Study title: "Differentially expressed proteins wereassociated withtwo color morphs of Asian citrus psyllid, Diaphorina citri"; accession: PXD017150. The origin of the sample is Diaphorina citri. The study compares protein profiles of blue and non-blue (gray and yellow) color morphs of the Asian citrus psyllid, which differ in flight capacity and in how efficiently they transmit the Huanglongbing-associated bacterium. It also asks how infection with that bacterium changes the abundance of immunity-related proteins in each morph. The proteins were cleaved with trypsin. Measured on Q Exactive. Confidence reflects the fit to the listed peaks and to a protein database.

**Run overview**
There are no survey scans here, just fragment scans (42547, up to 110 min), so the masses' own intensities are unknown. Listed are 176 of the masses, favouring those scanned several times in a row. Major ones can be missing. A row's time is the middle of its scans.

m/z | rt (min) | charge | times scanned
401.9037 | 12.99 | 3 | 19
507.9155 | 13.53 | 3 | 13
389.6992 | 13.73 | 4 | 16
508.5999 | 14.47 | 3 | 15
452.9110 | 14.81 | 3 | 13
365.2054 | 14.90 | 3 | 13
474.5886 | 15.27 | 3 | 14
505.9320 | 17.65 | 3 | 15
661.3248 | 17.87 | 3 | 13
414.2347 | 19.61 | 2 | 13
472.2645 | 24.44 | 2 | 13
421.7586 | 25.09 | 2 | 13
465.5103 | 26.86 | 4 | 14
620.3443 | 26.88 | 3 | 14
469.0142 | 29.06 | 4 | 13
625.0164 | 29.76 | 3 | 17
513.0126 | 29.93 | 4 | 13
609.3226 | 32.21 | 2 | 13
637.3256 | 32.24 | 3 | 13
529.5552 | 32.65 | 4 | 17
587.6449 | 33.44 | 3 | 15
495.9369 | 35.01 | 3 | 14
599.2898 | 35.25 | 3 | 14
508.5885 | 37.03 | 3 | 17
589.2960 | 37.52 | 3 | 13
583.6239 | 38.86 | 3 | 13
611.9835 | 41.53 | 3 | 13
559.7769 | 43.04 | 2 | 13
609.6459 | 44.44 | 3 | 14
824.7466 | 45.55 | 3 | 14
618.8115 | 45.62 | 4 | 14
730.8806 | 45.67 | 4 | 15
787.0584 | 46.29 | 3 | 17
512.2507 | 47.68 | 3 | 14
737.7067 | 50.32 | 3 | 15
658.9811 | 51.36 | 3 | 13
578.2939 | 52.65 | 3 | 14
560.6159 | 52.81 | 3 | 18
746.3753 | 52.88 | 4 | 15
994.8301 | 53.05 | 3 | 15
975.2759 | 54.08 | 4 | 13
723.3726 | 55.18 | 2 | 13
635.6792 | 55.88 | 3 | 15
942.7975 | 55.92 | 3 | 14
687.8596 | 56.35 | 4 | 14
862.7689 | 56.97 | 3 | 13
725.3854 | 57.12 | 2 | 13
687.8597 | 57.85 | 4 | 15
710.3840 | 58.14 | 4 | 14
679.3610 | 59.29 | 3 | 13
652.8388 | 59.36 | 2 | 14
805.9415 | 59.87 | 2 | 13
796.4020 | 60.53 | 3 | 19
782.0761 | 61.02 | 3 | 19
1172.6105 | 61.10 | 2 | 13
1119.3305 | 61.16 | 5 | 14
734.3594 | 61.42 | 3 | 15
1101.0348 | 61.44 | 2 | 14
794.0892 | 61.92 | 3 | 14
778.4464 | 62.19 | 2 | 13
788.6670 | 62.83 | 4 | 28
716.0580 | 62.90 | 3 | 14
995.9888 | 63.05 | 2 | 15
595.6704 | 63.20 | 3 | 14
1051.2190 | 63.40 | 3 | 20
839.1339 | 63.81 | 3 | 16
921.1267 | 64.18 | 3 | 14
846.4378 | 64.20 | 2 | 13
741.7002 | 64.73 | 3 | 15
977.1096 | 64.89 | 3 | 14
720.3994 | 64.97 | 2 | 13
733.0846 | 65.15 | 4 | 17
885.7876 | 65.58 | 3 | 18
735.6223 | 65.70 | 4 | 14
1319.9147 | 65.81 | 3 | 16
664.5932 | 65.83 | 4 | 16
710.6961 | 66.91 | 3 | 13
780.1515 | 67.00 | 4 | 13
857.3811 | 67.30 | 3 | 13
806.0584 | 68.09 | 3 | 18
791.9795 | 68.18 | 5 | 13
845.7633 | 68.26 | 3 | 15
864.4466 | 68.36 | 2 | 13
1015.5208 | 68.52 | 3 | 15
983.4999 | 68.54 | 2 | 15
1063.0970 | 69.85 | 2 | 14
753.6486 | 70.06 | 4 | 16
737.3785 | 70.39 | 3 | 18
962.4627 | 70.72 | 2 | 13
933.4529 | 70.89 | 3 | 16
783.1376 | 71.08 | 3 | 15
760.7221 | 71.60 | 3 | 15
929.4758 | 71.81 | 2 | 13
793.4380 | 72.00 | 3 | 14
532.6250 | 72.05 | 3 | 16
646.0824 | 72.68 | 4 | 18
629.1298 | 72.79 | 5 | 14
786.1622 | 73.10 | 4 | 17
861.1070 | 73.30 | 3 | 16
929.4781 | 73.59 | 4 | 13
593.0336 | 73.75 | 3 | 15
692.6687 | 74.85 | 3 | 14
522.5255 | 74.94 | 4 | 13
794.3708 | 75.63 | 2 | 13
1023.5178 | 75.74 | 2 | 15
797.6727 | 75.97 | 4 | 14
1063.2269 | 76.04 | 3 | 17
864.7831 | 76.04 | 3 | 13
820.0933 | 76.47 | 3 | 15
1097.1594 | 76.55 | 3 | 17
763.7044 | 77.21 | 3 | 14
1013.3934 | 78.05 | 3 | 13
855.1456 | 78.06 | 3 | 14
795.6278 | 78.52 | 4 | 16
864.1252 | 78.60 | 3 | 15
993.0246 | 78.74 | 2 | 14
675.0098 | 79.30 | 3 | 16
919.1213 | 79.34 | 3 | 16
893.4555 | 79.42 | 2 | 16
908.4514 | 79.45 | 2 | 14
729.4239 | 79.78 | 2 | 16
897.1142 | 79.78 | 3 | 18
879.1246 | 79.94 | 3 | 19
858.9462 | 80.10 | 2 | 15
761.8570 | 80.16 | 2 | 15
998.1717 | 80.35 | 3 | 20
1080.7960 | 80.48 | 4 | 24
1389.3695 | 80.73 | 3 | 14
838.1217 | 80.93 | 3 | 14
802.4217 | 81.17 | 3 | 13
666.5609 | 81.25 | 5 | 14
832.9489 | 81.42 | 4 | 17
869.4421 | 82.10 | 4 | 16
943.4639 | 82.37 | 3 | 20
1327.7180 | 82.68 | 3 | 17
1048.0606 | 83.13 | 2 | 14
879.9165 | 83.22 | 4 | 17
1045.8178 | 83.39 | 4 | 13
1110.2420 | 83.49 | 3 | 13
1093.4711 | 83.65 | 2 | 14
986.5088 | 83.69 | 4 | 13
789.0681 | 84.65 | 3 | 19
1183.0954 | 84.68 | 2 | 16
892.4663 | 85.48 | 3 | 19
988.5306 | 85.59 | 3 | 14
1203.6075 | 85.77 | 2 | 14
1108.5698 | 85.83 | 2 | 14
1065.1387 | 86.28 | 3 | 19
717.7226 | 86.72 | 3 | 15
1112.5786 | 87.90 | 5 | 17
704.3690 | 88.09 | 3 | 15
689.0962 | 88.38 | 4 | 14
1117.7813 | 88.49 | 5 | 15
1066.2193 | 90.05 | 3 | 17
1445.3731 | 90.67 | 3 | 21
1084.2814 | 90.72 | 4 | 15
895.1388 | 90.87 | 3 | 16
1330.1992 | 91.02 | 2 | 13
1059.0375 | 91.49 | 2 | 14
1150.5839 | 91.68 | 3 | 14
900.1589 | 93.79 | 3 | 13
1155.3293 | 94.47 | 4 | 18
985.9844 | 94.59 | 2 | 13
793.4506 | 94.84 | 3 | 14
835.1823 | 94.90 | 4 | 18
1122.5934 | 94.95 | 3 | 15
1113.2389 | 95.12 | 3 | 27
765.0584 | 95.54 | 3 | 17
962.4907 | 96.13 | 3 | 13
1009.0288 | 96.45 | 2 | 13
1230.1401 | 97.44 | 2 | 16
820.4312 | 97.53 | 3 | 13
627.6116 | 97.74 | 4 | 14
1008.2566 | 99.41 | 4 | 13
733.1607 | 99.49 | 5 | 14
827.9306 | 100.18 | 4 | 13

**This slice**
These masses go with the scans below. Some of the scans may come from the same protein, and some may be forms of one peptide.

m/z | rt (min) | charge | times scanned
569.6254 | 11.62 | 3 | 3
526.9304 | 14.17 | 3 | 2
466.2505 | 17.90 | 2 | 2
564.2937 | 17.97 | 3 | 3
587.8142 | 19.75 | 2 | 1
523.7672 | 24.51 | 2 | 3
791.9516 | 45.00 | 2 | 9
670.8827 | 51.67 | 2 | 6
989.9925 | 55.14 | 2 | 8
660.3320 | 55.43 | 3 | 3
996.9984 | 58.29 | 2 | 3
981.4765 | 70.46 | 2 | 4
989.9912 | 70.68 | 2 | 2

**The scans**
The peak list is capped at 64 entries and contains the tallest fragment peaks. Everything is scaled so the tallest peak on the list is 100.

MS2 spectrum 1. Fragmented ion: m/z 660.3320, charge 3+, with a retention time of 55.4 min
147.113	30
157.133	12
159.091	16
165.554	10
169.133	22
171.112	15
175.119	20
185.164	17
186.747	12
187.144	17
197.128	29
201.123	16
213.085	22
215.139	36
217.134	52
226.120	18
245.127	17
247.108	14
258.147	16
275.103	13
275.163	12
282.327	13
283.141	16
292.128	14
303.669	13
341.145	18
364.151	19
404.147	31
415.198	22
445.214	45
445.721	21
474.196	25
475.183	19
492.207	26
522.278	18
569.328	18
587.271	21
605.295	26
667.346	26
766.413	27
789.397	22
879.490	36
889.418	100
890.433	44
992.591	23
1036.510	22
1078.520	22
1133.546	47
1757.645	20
Match: QYEALQIPFPQDTETAK
Confidence in the match: 0.90
Not ruled out: none close
Interpreted peaks: 889.418 = y(8); 1133.546 = y(10); 445.214 = y(8)++; 404.147 = b(3)-NH3; 147.113 = y(1); 605.295 = b(5); 492.207 = b(4); 474.196 = b(4)-H2O; 1036.510 = y(9); 587.271 = b(5)-H2O; 364.151 = internal YEA; 475.183 = b(4)-NH3; 341.145 = internal PQD; 201.123 = y(2)-NH3; 292.128 = b(2); 275.103 = b(2)-NH3

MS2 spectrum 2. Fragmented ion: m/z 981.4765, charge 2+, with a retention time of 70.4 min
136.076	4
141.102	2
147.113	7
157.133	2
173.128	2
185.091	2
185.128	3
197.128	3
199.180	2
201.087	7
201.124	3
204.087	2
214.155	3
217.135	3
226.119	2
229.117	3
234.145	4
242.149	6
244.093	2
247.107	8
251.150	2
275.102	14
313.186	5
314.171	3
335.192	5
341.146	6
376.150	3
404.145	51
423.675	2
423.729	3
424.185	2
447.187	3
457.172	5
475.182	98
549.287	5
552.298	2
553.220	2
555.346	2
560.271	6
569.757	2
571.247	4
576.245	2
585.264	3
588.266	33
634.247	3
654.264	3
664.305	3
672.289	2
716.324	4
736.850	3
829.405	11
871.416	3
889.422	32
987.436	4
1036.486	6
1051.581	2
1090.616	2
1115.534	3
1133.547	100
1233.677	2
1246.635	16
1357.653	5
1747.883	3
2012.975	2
Compared with scan 1, the neutral mass is about 17.04 Da lighter. Recurring here: scan 1's y(1), y(8), y(9) and y(10). Moved by the same mass: scan 1's b(4) to 475.182, b(5) to 588.266.
Match: (pyro)-QYEALQIPFPQDTETAK
Confidence in the match: 0.99
Not ruled out: none close
Interpreted peaks: 1133.547 = y(10); 475.182 = b(4); 404.145 = b(3); 588.266 = b(5); 889.422 = y(8); 1246.635 = y(11); 275.102 = b(2); 829.405 = b(7); 247.107 = a(2); 201.087 = internal EA; 147.113 = y(1); 560.271 = a(5); 341.146 = internal PQD; 1036.486 = y(9); 242.149 = internal LQ; 313.186 = internal ALQ; 457.172 = b(4)-H2O; 549.287 = y(5); 1357.653 = y(12)-NH3; 136.076 = immonium Y; 716.324 = b(6); 314.171 = internal EAL; 871.416 = y(8)-H2O; 1115.534 = y(10)-H2O; 376.150 = a(3); 447.187 = a(4); 585.264 = internal PFPQD; 185.128 = internal AL; 201.124 = y(2)-NH3; 214.155 = internal LQ-CO; 244.093 = internal QD; 157.133 = internal AL-CO; 226.119 = internal PQ

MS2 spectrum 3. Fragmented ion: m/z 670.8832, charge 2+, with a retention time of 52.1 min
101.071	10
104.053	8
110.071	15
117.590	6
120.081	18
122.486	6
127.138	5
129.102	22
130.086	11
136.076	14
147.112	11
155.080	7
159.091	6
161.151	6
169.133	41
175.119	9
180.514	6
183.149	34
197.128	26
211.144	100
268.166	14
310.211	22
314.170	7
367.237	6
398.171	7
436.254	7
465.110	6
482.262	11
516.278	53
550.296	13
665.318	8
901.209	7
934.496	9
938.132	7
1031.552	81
Match: IPVPGLVDQFQK
Confidence in the match: 0.99
Not ruled out: none close
Interpreted peaks: 211.144 = b(2); 1031.552 = y(9); 516.278 = y(9)++; 169.133 = internal PV-CO; 183.149 = a(2); 197.128 = internal PV; 129.102 = y(1)-H2O; 310.211 = b(3); 120.081 = immonium F; 268.166 = internal PGL; 550.296 = y(4); 482.262 = internal PGLVD; 130.086 = y(1)-NH3; 147.112 = y(1); 101.071 = immonium Q; 934.496 = y(8); 665.318 = y(5); 155.080 = internal PG

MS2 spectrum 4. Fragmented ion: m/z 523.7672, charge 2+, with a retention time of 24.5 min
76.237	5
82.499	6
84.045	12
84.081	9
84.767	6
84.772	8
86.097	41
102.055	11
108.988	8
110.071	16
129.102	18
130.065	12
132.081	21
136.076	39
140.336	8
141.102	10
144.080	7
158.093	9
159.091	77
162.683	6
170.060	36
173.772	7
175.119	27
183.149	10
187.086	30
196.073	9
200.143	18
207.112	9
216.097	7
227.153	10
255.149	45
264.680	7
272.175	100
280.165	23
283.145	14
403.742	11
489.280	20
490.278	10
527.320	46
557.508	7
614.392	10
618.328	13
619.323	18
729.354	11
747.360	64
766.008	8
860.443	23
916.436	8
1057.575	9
Match: WIEESQVR
Confidence in the match: 0.99
Not ruled out: none close
Interpreted peaks: 272.175 = a(2); 159.091 = immonium W; 747.360 = y(6); 86.097 = immonium L/I; 175.119 = y(1); 860.443 = y(7); 489.280 = y(4); 618.328 = y(5); 84.045 = immonium E-H2O; 729.354 = y(6)-H2O; 102.055 = immonium E; 158.093 = y(1)-NH3; 216.097 = internal SQ

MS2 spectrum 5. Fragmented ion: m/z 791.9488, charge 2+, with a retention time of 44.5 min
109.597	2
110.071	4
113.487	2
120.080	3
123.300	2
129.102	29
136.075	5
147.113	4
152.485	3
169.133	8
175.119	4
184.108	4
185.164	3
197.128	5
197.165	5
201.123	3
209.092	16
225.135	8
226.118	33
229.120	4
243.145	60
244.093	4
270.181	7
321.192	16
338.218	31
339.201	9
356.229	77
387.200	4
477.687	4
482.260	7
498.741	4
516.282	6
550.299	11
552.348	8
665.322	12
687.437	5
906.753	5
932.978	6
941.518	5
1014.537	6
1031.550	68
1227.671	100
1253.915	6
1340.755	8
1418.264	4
Relative to scan 3, this peptide measures about 242.13 Da heavier. The peaks in common include scan 3's y(1), y(4), y(5), y(9) and y(9)++. Moved by the same mass: scan 3's b(3) to 552.348 (b(5) here).
Match: NKIPVPGLVDQFQK
Confidence in the match: 0.90
Not ruled out: none close
Interpreted peaks: 1227.671 = y(11); 356.229 = b(3); 1031.550 = y(9); 243.145 = b(2); 226.118 = b(2)-NH3; 338.218 = b(3)-H2O; 129.102 = y(1)-H2O; 665.322 = y(5); 550.299 = y(4); 339.201 = b(3)-NH3; 225.135 = b(2)-H2O; 169.133 = internal PV-CO; 1340.755 = y(12); 552.348 = b(5); 270.181 = internal GLV; 482.260 = internal PGLVD; 516.282 = y(9)++; 197.128 = internal PV; 147.113 = y(1); 244.093 = internal DQ; 120.080 = immonium F

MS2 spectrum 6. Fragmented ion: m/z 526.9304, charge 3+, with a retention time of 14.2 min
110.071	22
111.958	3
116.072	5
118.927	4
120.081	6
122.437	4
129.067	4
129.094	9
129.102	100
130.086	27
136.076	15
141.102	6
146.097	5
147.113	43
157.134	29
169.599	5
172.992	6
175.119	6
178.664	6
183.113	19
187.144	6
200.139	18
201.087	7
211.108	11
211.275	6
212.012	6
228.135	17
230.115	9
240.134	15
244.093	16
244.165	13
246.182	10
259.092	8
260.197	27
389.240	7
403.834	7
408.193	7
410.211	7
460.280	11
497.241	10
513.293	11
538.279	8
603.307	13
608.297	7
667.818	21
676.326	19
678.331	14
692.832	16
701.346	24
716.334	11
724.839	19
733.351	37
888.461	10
Match: INEEEKQTM(ox)AEIK
Confidence in the match: 0.98
Not ruled out: none close
Interpreted peaks: 129.102 = y(1)-H2O; 147.113 = y(1); 733.351 = y(12)++; 130.086 = y(1)-NH3; 260.197 = y(2); 701.346 = y(12)-CH4SO++; 667.818 = y(11)-NH3++; 724.839 = y(12)-NH3++; 676.326 = y(11)++; 200.139 = a(2); 228.135 = b(2); 211.108 = b(2)-NH3; 460.280 = y(4); 538.279 = y(9)-H2O++; 389.240 = y(3)

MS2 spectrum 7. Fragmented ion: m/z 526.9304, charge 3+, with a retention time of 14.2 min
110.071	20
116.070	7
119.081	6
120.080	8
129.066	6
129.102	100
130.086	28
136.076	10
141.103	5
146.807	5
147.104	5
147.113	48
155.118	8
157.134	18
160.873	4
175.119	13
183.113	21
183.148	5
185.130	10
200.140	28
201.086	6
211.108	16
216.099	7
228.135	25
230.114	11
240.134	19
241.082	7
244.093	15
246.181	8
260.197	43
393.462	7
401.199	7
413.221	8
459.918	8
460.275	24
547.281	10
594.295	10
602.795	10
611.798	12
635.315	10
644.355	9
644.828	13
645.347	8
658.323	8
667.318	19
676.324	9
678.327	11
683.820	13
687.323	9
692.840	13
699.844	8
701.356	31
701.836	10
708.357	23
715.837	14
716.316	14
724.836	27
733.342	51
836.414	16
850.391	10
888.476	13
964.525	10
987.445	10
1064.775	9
The same precursor as scan 6 and at about the same time. The peaks in common include scan 6's b(2), y(1), y(2), y(4), y(11)++ and y(12)++.
Match: INEEEKQTM(ox)AEIK
Confidence in the match: 0.99
Not ruled out: none close
Interpreted peaks: 129.102 = y(1)-H2O; 733.342 = y(12)++; 147.113 = y(1); 260.197 = y(2); 130.086 = y(1)-NH3; 200.140 = a(2); 724.836 = y(12)-NH3++; 228.135 = b(2); 460.275 = y(4); 708.357 = y(6); 667.318 = y(11)-H2O++; 836.414 = y(7); 211.108 = b(2)-NH3; 244.093 = internal NE; 611.798 = y(10)++; 230.114 = internal QT; 547.281 = y(9)++; 964.525 = y(8); 602.795 = y(10)-H2O++; 676.324 = y(11)++; 216.099 = internal NE-CO; 201.086 = internal AE

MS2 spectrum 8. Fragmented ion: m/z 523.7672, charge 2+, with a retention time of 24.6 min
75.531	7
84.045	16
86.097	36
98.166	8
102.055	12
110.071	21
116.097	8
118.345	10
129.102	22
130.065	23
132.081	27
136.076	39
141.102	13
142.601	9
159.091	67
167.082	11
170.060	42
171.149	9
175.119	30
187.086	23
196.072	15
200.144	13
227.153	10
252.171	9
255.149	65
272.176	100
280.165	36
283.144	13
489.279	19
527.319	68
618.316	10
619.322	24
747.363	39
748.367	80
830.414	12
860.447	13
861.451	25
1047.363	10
The same precursor as scan 4 and at about the same time. Recurring here: scan 4's y(1), y(4), y(5), y(6) and y(7).
Match: WIEESQVR
Confidence in the match: 0.99
Not ruled out: none close
Interpreted peaks: 272.176 = a(2); 159.091 = immonium W; 747.363 = y(6); 86.097 = immonium L/I; 175.119 = y(1); 489.279 = y(4); 84.045 = immonium E-H2O; 860.447 = y(7); 102.055 = immonium E; 618.316 = y(5)

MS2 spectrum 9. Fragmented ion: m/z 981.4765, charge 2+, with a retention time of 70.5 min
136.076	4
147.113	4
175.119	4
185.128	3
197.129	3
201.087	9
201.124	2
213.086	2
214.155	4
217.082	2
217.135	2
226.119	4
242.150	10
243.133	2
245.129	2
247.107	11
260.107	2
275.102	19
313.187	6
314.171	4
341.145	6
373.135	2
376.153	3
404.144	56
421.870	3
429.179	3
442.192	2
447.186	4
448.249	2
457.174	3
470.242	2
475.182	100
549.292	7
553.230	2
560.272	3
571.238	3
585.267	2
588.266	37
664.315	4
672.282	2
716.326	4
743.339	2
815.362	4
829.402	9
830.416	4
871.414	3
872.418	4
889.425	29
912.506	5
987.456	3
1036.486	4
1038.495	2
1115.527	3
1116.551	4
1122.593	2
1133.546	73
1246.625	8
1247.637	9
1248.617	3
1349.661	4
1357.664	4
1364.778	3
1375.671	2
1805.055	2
The same precursor as scan 2 and at about the same time. Recurring here: that scan's b(6), b(7), y(1), y(5), y(8), y(9), y(10) and y(11).
Match: (pyro)-QYEALQIPFPQDTETAK
Confidence in the match: 0.99
Not ruled out: none close
Interpreted peaks: 475.182 = b(4); 1133.546 = y(10); 404.144 = b(3); 588.266 = b(5); 889.425 = y(8); 275.102 = b(2); 247.107 = a(2); 242.150 = internal LQ; 201.087 = internal EA; 829.402 = b(7); 1247.637 = y(11) iso1; 1246.625 = y(11); 549.292 = y(5); 341.145 = internal PQD; 313.187 = internal ALQ; 226.119 = internal PQ; 447.186 = a(4); 664.315 = y(6); 314.171 = internal EAL; 1036.486 = y(9); 136.076 = immonium Y; 214.155 = internal LQ-CO; 716.326 = b(6); 147.113 = y(1); 1357.664 = y(12)-NH3; 185.128 = internal AL; 376.153 = a(3); 1115.527 = y(10)-H2O; 457.174 = b(4)-H2O; 560.272 = a(5); 871.414 = y(8)-H2O; 571.238 = b(5)-NH3; 585.267 = internal PFPQD; 245.129 = internal PF; 442.192 = internal PQDT; 470.242 = internal PFPQ; 672.282 = internal PQDTET; 217.082 = internal DT; 201.124 = y(2)-NH3; 217.135 = internal PF-CO

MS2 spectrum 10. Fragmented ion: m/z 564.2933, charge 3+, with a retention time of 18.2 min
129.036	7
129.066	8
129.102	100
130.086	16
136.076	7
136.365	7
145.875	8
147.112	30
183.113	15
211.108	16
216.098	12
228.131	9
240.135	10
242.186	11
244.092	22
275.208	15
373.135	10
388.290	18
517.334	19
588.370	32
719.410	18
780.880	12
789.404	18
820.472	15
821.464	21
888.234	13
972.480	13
Relative to scan 6, the neutral mass is about 112.09 Da heavier. Shared peaks include scan 6's b(2) and y(1). Moved by the same mass, divided by the ion's charge: scan 6's y(12)++ to 789.404 (y(13)++ here).
Match: INEEEKQTMAEIKK
Confidence in the match: 0.99
Not ruled out: none close
Interpreted peaks: 129.102 = y(1)-H2O; 588.370 = y(5); 147.112 = y(1); 244.092 = internal NE; 517.334 = y(4); 789.404 = y(13)++; 719.410 = y(6); 388.290 = y(3); 211.108 = b(2)-NH3; 130.086 = y(1)-NH3; 820.472 = y(7); 275.208 = y(2); 780.880 = y(13)-NH3++; 216.098 = internal NE-CO; 242.186 = internal IK; 373.135 = internal NEE; 228.131 = b(2)

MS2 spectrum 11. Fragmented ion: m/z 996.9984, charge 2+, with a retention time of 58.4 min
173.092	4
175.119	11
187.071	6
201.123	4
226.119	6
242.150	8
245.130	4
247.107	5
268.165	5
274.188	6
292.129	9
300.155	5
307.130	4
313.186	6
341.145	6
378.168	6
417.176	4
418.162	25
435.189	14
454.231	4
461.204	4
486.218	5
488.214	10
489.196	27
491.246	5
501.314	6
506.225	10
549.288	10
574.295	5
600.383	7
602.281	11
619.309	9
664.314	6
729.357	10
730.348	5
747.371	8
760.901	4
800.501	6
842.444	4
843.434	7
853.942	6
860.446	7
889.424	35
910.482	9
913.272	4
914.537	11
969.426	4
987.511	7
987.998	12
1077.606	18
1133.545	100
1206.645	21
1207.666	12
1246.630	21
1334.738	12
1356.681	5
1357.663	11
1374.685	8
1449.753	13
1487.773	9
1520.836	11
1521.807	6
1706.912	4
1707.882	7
Compared with scan 1, the neutral mass is about 14.01 Da heavier. Shared peaks include that scan's b(2), y(8) and y(10). Shifted by that mass: that scan's b(4) to 506.225, b(5) to 619.309.
Match: QYE(me)ALQIPFPQDTETAK
Confidence in the match: 0.90
Not ruled out: none close
Interpreted peaks: 1133.545 = y(10); 889.424 = y(8); 489.196 = b(4)-NH3; 418.162 = b(3)-NH3; 1246.630 = y(11); 435.189 = b(3); 987.998 = prec-H2O++; 1357.663 = y(12)-NH3; 602.281 = b(5)-NH3; 506.225 = b(4); 729.357 = b(6)-H2O; 488.214 = b(4)-H2O; 549.288 = y(5); 1487.773 = y(13); 619.309 = b(5); 292.129 = b(2); 747.371 = b(6); 1374.685 = y(12); 242.150 = internal LQ; 860.446 = b(7); 226.119 = internal PQ; 341.145 = internal PQD; 378.168 = internal YE(me)A; 313.186 = internal ALQ; 664.314 = y(6); 1356.681 = y(12)-H2O; 417.176 = b(3)-H2O; 842.444 = b(7)-H2O; 245.130 = internal PF; 201.123 = y(2)-NH3; 307.130 = internal YE(me); 173.092 = internal TA

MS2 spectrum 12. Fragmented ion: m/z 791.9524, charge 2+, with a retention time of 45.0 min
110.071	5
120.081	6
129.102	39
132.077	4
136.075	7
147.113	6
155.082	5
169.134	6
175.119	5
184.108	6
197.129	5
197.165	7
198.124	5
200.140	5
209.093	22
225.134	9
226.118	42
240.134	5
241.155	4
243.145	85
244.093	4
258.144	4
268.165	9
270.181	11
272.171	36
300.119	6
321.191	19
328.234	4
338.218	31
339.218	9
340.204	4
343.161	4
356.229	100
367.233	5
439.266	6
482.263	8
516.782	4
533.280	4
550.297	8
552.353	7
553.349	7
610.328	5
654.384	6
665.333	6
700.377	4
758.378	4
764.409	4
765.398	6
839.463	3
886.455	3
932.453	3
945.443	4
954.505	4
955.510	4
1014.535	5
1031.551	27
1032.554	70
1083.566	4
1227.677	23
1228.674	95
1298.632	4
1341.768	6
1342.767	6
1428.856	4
Same precursor as scan 5. Recurring here: scan 5's b(2), b(3), b(5), y(1), y(4), y(5), y(9) and y(11).
Match: NKIPVPGLVDQFQK
Confidence in the match: 0.99
Not ruled out: none close
Interpreted peaks: 356.229 = b(3); 243.145 = b(2); 226.118 = b(2)-NH3; 129.102 = y(1)-H2O; 338.218 = b(3)-H2O; 1031.551 = y(9); 1227.677 = y(11); 270.181 = internal GLV; 225.134 = b(2)-H2O; 268.165 = internal PGL; 550.297 = y(4); 482.263 = internal PGLVD; 552.353 = b(5); 665.333 = y(5); 169.134 = internal PV-CO; 147.113 = y(1); 120.081 = immonium F; 155.082 = internal PG; 1014.535 = y(9)-NH3; 197.129 = internal PV; 367.233 = internal VPGL; 328.234 = a(3); 258.144 = y(2)-NH3; 244.093 = internal DQ; 343.161 = internal VDQ; 533.280 = y(4)-NH3

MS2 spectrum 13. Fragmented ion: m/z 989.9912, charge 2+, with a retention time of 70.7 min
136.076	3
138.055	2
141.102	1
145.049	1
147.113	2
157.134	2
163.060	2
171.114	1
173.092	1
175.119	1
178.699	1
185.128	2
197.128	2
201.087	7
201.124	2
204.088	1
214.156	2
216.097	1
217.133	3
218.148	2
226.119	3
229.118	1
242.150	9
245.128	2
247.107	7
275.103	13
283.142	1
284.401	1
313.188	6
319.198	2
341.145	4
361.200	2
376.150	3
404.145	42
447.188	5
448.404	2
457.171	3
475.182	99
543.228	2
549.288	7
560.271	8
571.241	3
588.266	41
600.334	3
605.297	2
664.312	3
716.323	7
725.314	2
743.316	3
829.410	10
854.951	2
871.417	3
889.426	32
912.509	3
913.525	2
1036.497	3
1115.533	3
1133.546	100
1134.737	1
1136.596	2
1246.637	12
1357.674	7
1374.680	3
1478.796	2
The same neutral mass as scan 1, at another charge, but 15 min later. The peaks in common include that scan's b(5), y(1), y(8), y(9) and y(10).
Match: QYEALQIPFPQDTETAK
Confidence in the match: 0.99
Not ruled out: none close
Interpreted peaks: 1133.546 = y(10); 475.182 = b(4)-NH3; 404.145 = b(3)-NH3; 588.266 = b(5)-NH3; 889.426 = y(8); 275.103 = b(2)-NH3; 1246.637 = y(11); 829.410 = b(7)-NH3; 242.150 = internal LQ; 1357.674 = y(12)-NH3; 201.087 = internal EA; 716.323 = b(6)-NH3; 549.288 = y(5); 313.188 = internal ALQ; 341.145 = internal PQD; 1036.497 = y(9); 136.076 = immonium Y; 1115.533 = y(10)-H2O; 1374.680 = y(12); 871.417 = y(8)-H2O; 217.133 = internal PF-CO; 226.119 = internal PQ; 664.312 = y(6); 605.297 = b(5); 218.148 = y(2); 214.156 = internal LQ-CO; 201.124 = y(2)-NH3; 319.198 = y(3); 185.128 = internal AL; 147.113 = y(1); 157.134 = internal AL-CO; 245.128 = internal PF; 173.092 = internal TA

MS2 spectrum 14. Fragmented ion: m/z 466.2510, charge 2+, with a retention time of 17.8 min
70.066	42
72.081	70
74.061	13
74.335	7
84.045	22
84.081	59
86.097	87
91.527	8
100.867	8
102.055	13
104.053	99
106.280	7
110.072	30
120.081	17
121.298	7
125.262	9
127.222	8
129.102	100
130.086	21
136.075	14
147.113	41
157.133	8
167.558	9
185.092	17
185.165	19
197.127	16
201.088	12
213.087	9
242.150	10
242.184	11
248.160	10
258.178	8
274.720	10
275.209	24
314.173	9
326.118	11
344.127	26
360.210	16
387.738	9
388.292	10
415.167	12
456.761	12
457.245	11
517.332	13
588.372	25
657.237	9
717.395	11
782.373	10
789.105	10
Compared with scan 10, this peptide measures about 759.37 Da lighter. Recurring here: scan 10's y(1), y(2), y(3), y(4) and y(5).
Match: (pyro)-QTMAEIKK
Confidence in the match: 0.99
Not ruled out: none close
Interpreted peaks: 129.102 = y(1)-H2O; 104.053 = immonium M; 86.097 = immonium L/I; 84.081 = immonium K-NH3; 147.113 = y(1); 344.127 = b(3); 588.372 = y(5); 275.209 = y(2); 84.045 = a(1); 130.086 = y(1)-NH3; 185.092 = a(2); 360.210 = y(6)++; 74.061 = immonium T; 102.055 = immonium E; 517.332 = y(4); 201.088 = internal AE; 415.167 = b(4); 242.184 = internal IK; 326.118 = b(3)-H2O; 457.245 = prec-H2O++; 388.292 = y(3); 213.087 = b(2); 314.173 = internal AEI; 258.178 = y(2)-NH3

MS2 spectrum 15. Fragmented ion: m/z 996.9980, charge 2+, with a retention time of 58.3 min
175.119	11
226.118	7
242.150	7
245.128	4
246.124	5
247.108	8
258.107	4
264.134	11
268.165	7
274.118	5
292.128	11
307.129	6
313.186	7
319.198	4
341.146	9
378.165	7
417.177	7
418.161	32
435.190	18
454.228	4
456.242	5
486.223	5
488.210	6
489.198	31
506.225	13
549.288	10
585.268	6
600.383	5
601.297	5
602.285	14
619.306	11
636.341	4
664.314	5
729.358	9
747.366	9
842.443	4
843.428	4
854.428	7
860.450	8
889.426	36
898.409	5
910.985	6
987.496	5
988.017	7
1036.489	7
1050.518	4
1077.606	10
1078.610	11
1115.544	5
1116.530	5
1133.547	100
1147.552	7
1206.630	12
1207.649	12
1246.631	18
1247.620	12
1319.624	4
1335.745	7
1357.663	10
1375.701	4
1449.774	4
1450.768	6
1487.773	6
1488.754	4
The same precursor as scan 11 and at about the same time. Recurring here: scan 11's b(6), b(7), y(5), y(6), y(8), y(10), y(11) and y(13).
Match: QYE(me)ALQIPFPQDTETAK
Confidence in the match: 0.90
Not ruled out: none close
Interpreted peaks: 1133.547 = y(10); 889.426 = y(8); 418.161 = b(3)-NH3; 489.198 = b(4)-NH3; 1246.631 = y(11); 435.190 = b(3); 602.285 = b(5)-NH3; 506.225 = b(4); 619.306 = b(5); 292.128 = b(2); 264.134 = a(2); 549.288 = y(5); 1357.663 = y(12)-NH3; 729.358 = b(6)-H2O; 341.146 = internal PQD; 747.366 = b(6); 860.450 = b(7); 378.165 = internal YE(me)A; 1036.489 = y(9); 226.118 = internal PQ; 417.177 = b(3)-H2O; 242.150 = internal LQ; 313.186 = internal ALQ; 585.268 = internal PFPQD; 1487.773 = y(13); 488.210 = b(4)-H2O; 307.129 = internal YE(me); 664.314 = y(6); 601.297 = b(5)-H2O; 1115.544 = y(10)-H2O; 274.118 = b(2)-H2O; 1116.530 = y(10)-NH3; 456.242 = internal E(me)ALQ; 842.443 = b(7)-H2O; 245.128 = internal PF; 843.428 = b(7)-NH3; 319.198 = y(3)

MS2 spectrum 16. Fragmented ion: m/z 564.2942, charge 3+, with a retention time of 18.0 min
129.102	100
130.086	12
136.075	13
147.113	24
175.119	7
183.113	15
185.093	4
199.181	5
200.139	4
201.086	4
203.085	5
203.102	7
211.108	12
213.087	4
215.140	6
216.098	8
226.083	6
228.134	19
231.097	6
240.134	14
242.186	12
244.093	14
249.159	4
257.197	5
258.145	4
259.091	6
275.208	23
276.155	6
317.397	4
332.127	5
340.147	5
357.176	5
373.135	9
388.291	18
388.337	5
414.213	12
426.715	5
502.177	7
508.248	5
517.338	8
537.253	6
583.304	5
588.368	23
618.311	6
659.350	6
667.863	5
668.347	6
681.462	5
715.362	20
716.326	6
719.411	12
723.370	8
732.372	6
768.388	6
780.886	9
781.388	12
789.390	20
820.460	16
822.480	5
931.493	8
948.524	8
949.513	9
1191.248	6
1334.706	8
The same precursor as scan 10 and at about the same time. Recurring here: scan 10's y(1), y(2), y(3), y(4), y(5), y(6), y(7) and y(13)++.
Match: INEEEKQTMAEIKK
Confidence in the match: 0.99
Not ruled out: none close
Interpreted peaks: 129.102 = y(1)-H2O; 147.113 = y(1); 588.368 = y(5); 275.208 = y(2); 789.390 = y(13)++; 228.134 = b(2); 388.291 = y(3); 820.460 = y(7); 719.411 = y(6); 130.086 = y(1)-NH3; 211.108 = b(2)-NH3; 781.388 = y(13)-NH3++ iso1; 373.135 = internal NEE; 780.886 = y(13)-NH3++; 948.524 = y(8); 723.370 = y(12)-H2O++; 931.493 = y(8)-NH3; 517.338 = y(4); 1334.706 = y(11); 502.177 = internal NEEE; 732.372 = y(12)++; 332.127 = internal MAE; 257.197 = y(2)-H2O; 357.176 = b(3); 340.147 = b(3)-NH3; 200.139 = a(2)

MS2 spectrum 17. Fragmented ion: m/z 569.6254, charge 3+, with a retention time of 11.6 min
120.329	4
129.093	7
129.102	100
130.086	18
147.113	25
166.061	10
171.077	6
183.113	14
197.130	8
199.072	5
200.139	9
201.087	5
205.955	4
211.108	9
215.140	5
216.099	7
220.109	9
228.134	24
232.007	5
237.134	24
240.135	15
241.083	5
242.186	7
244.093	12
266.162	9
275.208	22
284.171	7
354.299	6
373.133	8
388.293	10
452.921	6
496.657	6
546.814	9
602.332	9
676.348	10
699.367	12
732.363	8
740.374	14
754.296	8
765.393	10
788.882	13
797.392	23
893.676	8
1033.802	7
Against scan 16, this peptide measures about 15.99 Da heavier. Recurring here: scan 16's b(2), y(1), y(2) and y(3). Shifted by that mass, divided by the ion's charge: scan 16's y(12)++ to 740.374, y(13)++ to 797.392.
Match: INEEEKQTM(ox)AEIKK
Confidence in the match: 0.90
Not ruled out: none close
Interpreted peaks: 129.102 = y(1)-H2O; 147.113 = y(1); 228.134 = b(2); 797.392 = y(13)++; 275.208 = y(2); 130.086 = y(1)-NH3; 740.374 = y(12)++; 788.882 = y(13)-NH3++; 388.293 = y(3); 765.393 = y(13)-CH4SO++; 211.108 = b(2)-NH3; 200.139 = a(2); 602.332 = y(10)-H2O++; 546.814 = y(9)++; 373.133 = internal NEE

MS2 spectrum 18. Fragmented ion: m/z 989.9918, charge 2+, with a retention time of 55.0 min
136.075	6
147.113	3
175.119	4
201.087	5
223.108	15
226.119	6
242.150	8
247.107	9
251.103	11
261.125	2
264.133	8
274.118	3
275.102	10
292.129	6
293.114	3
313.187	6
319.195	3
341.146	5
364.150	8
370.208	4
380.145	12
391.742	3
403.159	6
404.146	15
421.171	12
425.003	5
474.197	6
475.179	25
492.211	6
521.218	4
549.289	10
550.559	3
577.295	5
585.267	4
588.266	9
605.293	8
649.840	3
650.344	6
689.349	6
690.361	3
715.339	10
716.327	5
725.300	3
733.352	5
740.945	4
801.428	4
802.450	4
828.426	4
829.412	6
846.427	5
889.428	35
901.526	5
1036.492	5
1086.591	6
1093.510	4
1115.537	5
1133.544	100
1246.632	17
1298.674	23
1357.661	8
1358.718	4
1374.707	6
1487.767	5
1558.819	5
Same precursor as scan 13, but 16 min earlier. The peaks in common include scan 13's y(1), y(3), y(5), y(8), y(9), y(10), y(11) and y(12).
Match: QYEALQIPFPQDTETAK
Confidence in the match: 0.99
Not ruled out: none close
Interpreted peaks: 1133.544 = y(10); 889.428 = y(8); 475.179 = b(4)-NH3; 1246.632 = y(11); 404.146 = b(3)-NH3; 421.171 = b(3); 549.289 = y(5); 275.102 = b(2)-NH3; 715.339 = b(6)-H2O; 588.266 = b(5)-NH3; 1357.661 = y(12)-NH3; 364.150 = internal YEA; 605.293 = b(5); 264.133 = a(2); 242.150 = internal LQ; 226.119 = internal PQ; 474.197 = b(4)-H2O; 292.129 = b(2); 136.075 = immonium Y; 403.159 = b(3)-H2O; 492.211 = b(4); 829.412 = b(7)-NH3; 313.187 = internal ALQ; 1374.707 = y(12); 716.327 = b(6)-NH3; 1036.492 = y(9); 733.352 = b(6); 1487.767 = y(13); 846.427 = b(7); 341.146 = internal PQD; 1558.819 = y(14); 201.087 = internal EA; 1115.537 = y(10)-H2O; 577.295 = a(5); 828.426 = b(7)-H2O; 585.267 = internal PFPQD; 319.195 = y(3); 147.113 = y(1); 293.114 = internal YE; 274.118 = b(2)-H2O

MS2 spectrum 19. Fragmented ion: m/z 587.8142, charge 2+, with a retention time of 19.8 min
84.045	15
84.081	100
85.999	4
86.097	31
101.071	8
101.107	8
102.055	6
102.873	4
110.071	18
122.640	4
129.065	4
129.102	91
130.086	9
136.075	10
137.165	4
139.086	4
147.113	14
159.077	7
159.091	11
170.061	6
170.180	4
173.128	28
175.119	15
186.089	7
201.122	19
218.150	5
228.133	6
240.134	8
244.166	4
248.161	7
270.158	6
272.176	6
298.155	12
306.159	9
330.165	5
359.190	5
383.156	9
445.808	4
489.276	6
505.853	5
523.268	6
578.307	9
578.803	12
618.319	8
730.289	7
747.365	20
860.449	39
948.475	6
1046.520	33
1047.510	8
Compared with scan 4, the neutral mass is about 128.09 Da heavier. Recurring here: scan 4's y(1), y(4), y(5), y(6) and y(7).
Match: KWIEESQVR
Confidence in the match: 0.99
Not ruled out: none close
Interpreted peaks: 84.081 = immonium K-NH3; 860.449 = y(7); 1046.520 = y(8); 86.097 = immonium L/I; 747.365 = y(6); 84.045 = immonium E-H2O; 175.119 = y(1); 578.803 = prec-H2O++; 298.155 = b(2)-NH3; 159.091 = immonium W; 101.107 = a(1); 101.071 = immonium Q; 618.319 = y(5); 102.055 = immonium E; 489.276 = y(4)

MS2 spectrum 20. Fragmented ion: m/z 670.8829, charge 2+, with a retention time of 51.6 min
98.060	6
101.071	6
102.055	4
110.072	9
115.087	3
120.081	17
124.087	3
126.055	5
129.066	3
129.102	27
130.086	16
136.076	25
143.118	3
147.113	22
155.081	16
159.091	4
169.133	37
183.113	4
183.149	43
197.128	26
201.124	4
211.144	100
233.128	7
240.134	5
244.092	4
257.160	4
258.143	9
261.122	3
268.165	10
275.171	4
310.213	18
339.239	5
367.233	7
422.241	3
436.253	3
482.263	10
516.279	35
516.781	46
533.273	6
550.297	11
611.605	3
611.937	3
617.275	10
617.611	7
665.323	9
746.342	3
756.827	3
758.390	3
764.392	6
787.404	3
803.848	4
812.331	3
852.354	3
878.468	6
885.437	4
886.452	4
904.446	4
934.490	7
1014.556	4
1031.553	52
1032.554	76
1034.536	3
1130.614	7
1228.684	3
Same precursor as scan 3 and at about the same time. The peaks in common include scan 3's b(2), b(3), y(1), y(4), y(5), y(8), y(9) and y(9)++.
Match: IPVPGLVDQFQK
Confidence in the match: 0.99
Not ruled out: none close
Interpreted peaks: 211.144 = b(2); 1031.553 = y(9); 183.149 = a(2); 169.133 = internal PV-CO; 516.279 = y(9)++; 129.102 = y(1)-H2O; 197.128 = internal PV; 147.113 = y(1); 310.213 = b(3); 120.081 = immonium F; 155.081 = internal PG; 130.086 = y(1)-NH3; 550.297 = y(4); 268.165 = internal PGL; 482.263 = internal PGLVD; 665.323 = y(5); 258.143 = y(2)-NH3; 934.490 = y(8); 367.233 = internal VPGL; 1130.614 = y(10); 101.071 = immonium Q; 533.273 = y(4)-NH3; 764.392 = y(6); 257.160 = y(2)-H2O; 275.171 = y(2); 244.092 = internal DQ; 422.241 = y(3)

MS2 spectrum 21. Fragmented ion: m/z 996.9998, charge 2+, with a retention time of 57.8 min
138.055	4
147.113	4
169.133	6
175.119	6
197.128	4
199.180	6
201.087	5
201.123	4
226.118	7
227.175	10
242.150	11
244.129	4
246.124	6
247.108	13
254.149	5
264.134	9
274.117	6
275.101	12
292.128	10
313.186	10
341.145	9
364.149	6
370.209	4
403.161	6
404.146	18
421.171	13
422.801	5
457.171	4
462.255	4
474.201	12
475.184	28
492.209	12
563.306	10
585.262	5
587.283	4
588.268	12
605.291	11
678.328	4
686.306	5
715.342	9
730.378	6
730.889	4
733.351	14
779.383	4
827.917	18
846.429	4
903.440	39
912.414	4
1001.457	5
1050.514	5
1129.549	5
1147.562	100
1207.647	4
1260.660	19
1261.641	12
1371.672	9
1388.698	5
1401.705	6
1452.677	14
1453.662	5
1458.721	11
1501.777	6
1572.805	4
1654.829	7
Compared with scan 1, the neutral mass is about 14.01 Da heavier. Shared peaks include that scan's b(2), b(4), b(5) and y(1). Shifted by that mass: scan 1's y(8) to 903.440, y(9) to 1050.514, y(10) to 1147.562.
Match: QYEALQIPFPQDTE(me)TAK
Confidence in the match: 0.85
Not ruled out: none close
Interpreted peaks: 1147.562 = y(10); 903.440 = y(8); 475.184 = b(4)-NH3; 1260.660 = y(11); 404.146 = b(3)-NH3; 733.351 = b(6); 421.171 = b(3); 474.201 = b(4)-H2O; 492.209 = b(4); 588.268 = b(5)-NH3; 275.101 = b(2)-NH3; 605.291 = b(5); 242.150 = internal LQ; 292.128 = b(2); 563.306 = y(5); 313.186 = internal ALQ; 264.134 = a(2); 341.145 = internal PQD; 1371.672 = y(12)-NH3; 715.342 = b(6)-H2O; 226.118 = internal PQ; 364.149 = internal YEA; 274.117 = b(2)-H2O; 403.161 = b(3)-H2O; 1501.777 = y(13); 1129.549 = y(10)-H2O; 585.262 = internal PFPQD; 1388.698 = y(12); 1050.514 = y(9); 201.087 = internal EA; 678.328 = y(6); 1572.805 = y(14); 201.123 = y(2)-NH3; 147.113 = y(1); 846.429 = b(7); 462.255 = y(4); 587.283 = b(5)-H2O

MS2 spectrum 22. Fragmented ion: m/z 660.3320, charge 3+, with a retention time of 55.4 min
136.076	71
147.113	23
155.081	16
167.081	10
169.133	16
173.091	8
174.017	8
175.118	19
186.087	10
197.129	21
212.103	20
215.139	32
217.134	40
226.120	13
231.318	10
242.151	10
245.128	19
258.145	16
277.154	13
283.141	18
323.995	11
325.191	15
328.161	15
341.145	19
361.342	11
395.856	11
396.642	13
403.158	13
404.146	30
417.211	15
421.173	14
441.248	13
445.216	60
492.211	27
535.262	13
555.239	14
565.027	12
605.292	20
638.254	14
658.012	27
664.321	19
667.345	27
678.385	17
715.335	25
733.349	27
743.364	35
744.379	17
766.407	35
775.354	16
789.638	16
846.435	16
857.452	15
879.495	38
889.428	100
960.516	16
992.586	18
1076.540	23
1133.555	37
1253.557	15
Same precursor as scan 1 and at about the same time. The peaks in common include scan 1's b(4), b(5), y(1), y(8), y(8)++ and y(10).
Match: QYEALQIPFPQDTETAK
Confidence in the match: 0.99
Not ruled out: none close
Interpreted peaks: 889.428 = y(8); 136.076 = immonium Y; 445.216 = y(8)++; 217.134 = internal PF-CO; 1133.555 = y(10); 404.146 = b(3)-NH3; 733.349 = b(6); 492.211 = b(4); 715.335 = b(6)-H2O; 147.113 = y(1); 605.292 = b(5); 664.321 = y(6); 245.128 = internal PF; 341.145 = internal PQD; 744.379 = y(13)++; 775.354 = y(7)-NH3; 846.435 = b(7); 155.081 = internal TA-H2O; 421.173 = b(3); 403.158 = b(3)-H2O; 226.120 = internal PQ; 242.151 = internal LQ; 173.091 = internal TA

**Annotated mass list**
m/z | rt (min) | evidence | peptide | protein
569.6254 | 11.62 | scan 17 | INEEEKQTM(ox)AEIKK | ATP synthase subunit d, mitochondrial (Q0PXU6)
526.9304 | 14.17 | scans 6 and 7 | INEEEKQTM(ox)AEIK | ATP synthase subunit d, mitochondrial (Q0PXU6)
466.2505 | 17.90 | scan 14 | (pyro)-QTMAEIKK | ATP synthase subunit d, mitochondrial (Q0PXU6)
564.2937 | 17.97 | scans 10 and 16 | INEEEKQTMAEIKK | ATP synthase subunit d, mitochondrial (Q0PXU6)
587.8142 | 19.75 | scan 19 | KWIEESQVR | ATP synthase subunit d, mitochondrial (Q0PXU6)
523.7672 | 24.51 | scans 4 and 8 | WIEESQVR | ATP synthase subunit d, mitochondrial (Q0PXU6)
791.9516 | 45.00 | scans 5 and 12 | NKIPVPGLVDQFQK | ATP synthase subunit d, mitochondrial (Q0PXU6)
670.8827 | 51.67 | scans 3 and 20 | IPVPGLVDQFQK | ATP synthase subunit d, mitochondrial (Q0PXU6)
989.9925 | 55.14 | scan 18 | QYEALQIPFPQDTETAK | ATP synthase subunit d, mitochondrial (Q0PXU6)
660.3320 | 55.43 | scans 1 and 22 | QYEALQIPFPQDTETAK | ATP synthase subunit d, mitochondrial (Q0PXU6)
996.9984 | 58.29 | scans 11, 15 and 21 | QYE(me)ALQIPFPQDTETAK | ATP synthase subunit d, mitochondrial (Q0PXU6)
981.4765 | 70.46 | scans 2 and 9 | (pyro)-QYEALQIPFPQDTETAK | ATP synthase subunit d, mitochondrial (Q0PXU6)
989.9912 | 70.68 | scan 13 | QYEALQIPFPQDTETAK | ATP synthase subunit d, mitochondrial (Q0PXU6)

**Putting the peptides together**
- Scans 1, 2, 3, 4, 5, 6, 7, 8, 9, 10, 11, 12, 13, 14, 15, 16, 17, 18, 19, 20, 21 and 22: 8 peptides of ATP synthase subunit d, mitochondrial (LOC103510015, Q0PXU6). These scans cover residues 59-111 of its 181 residues.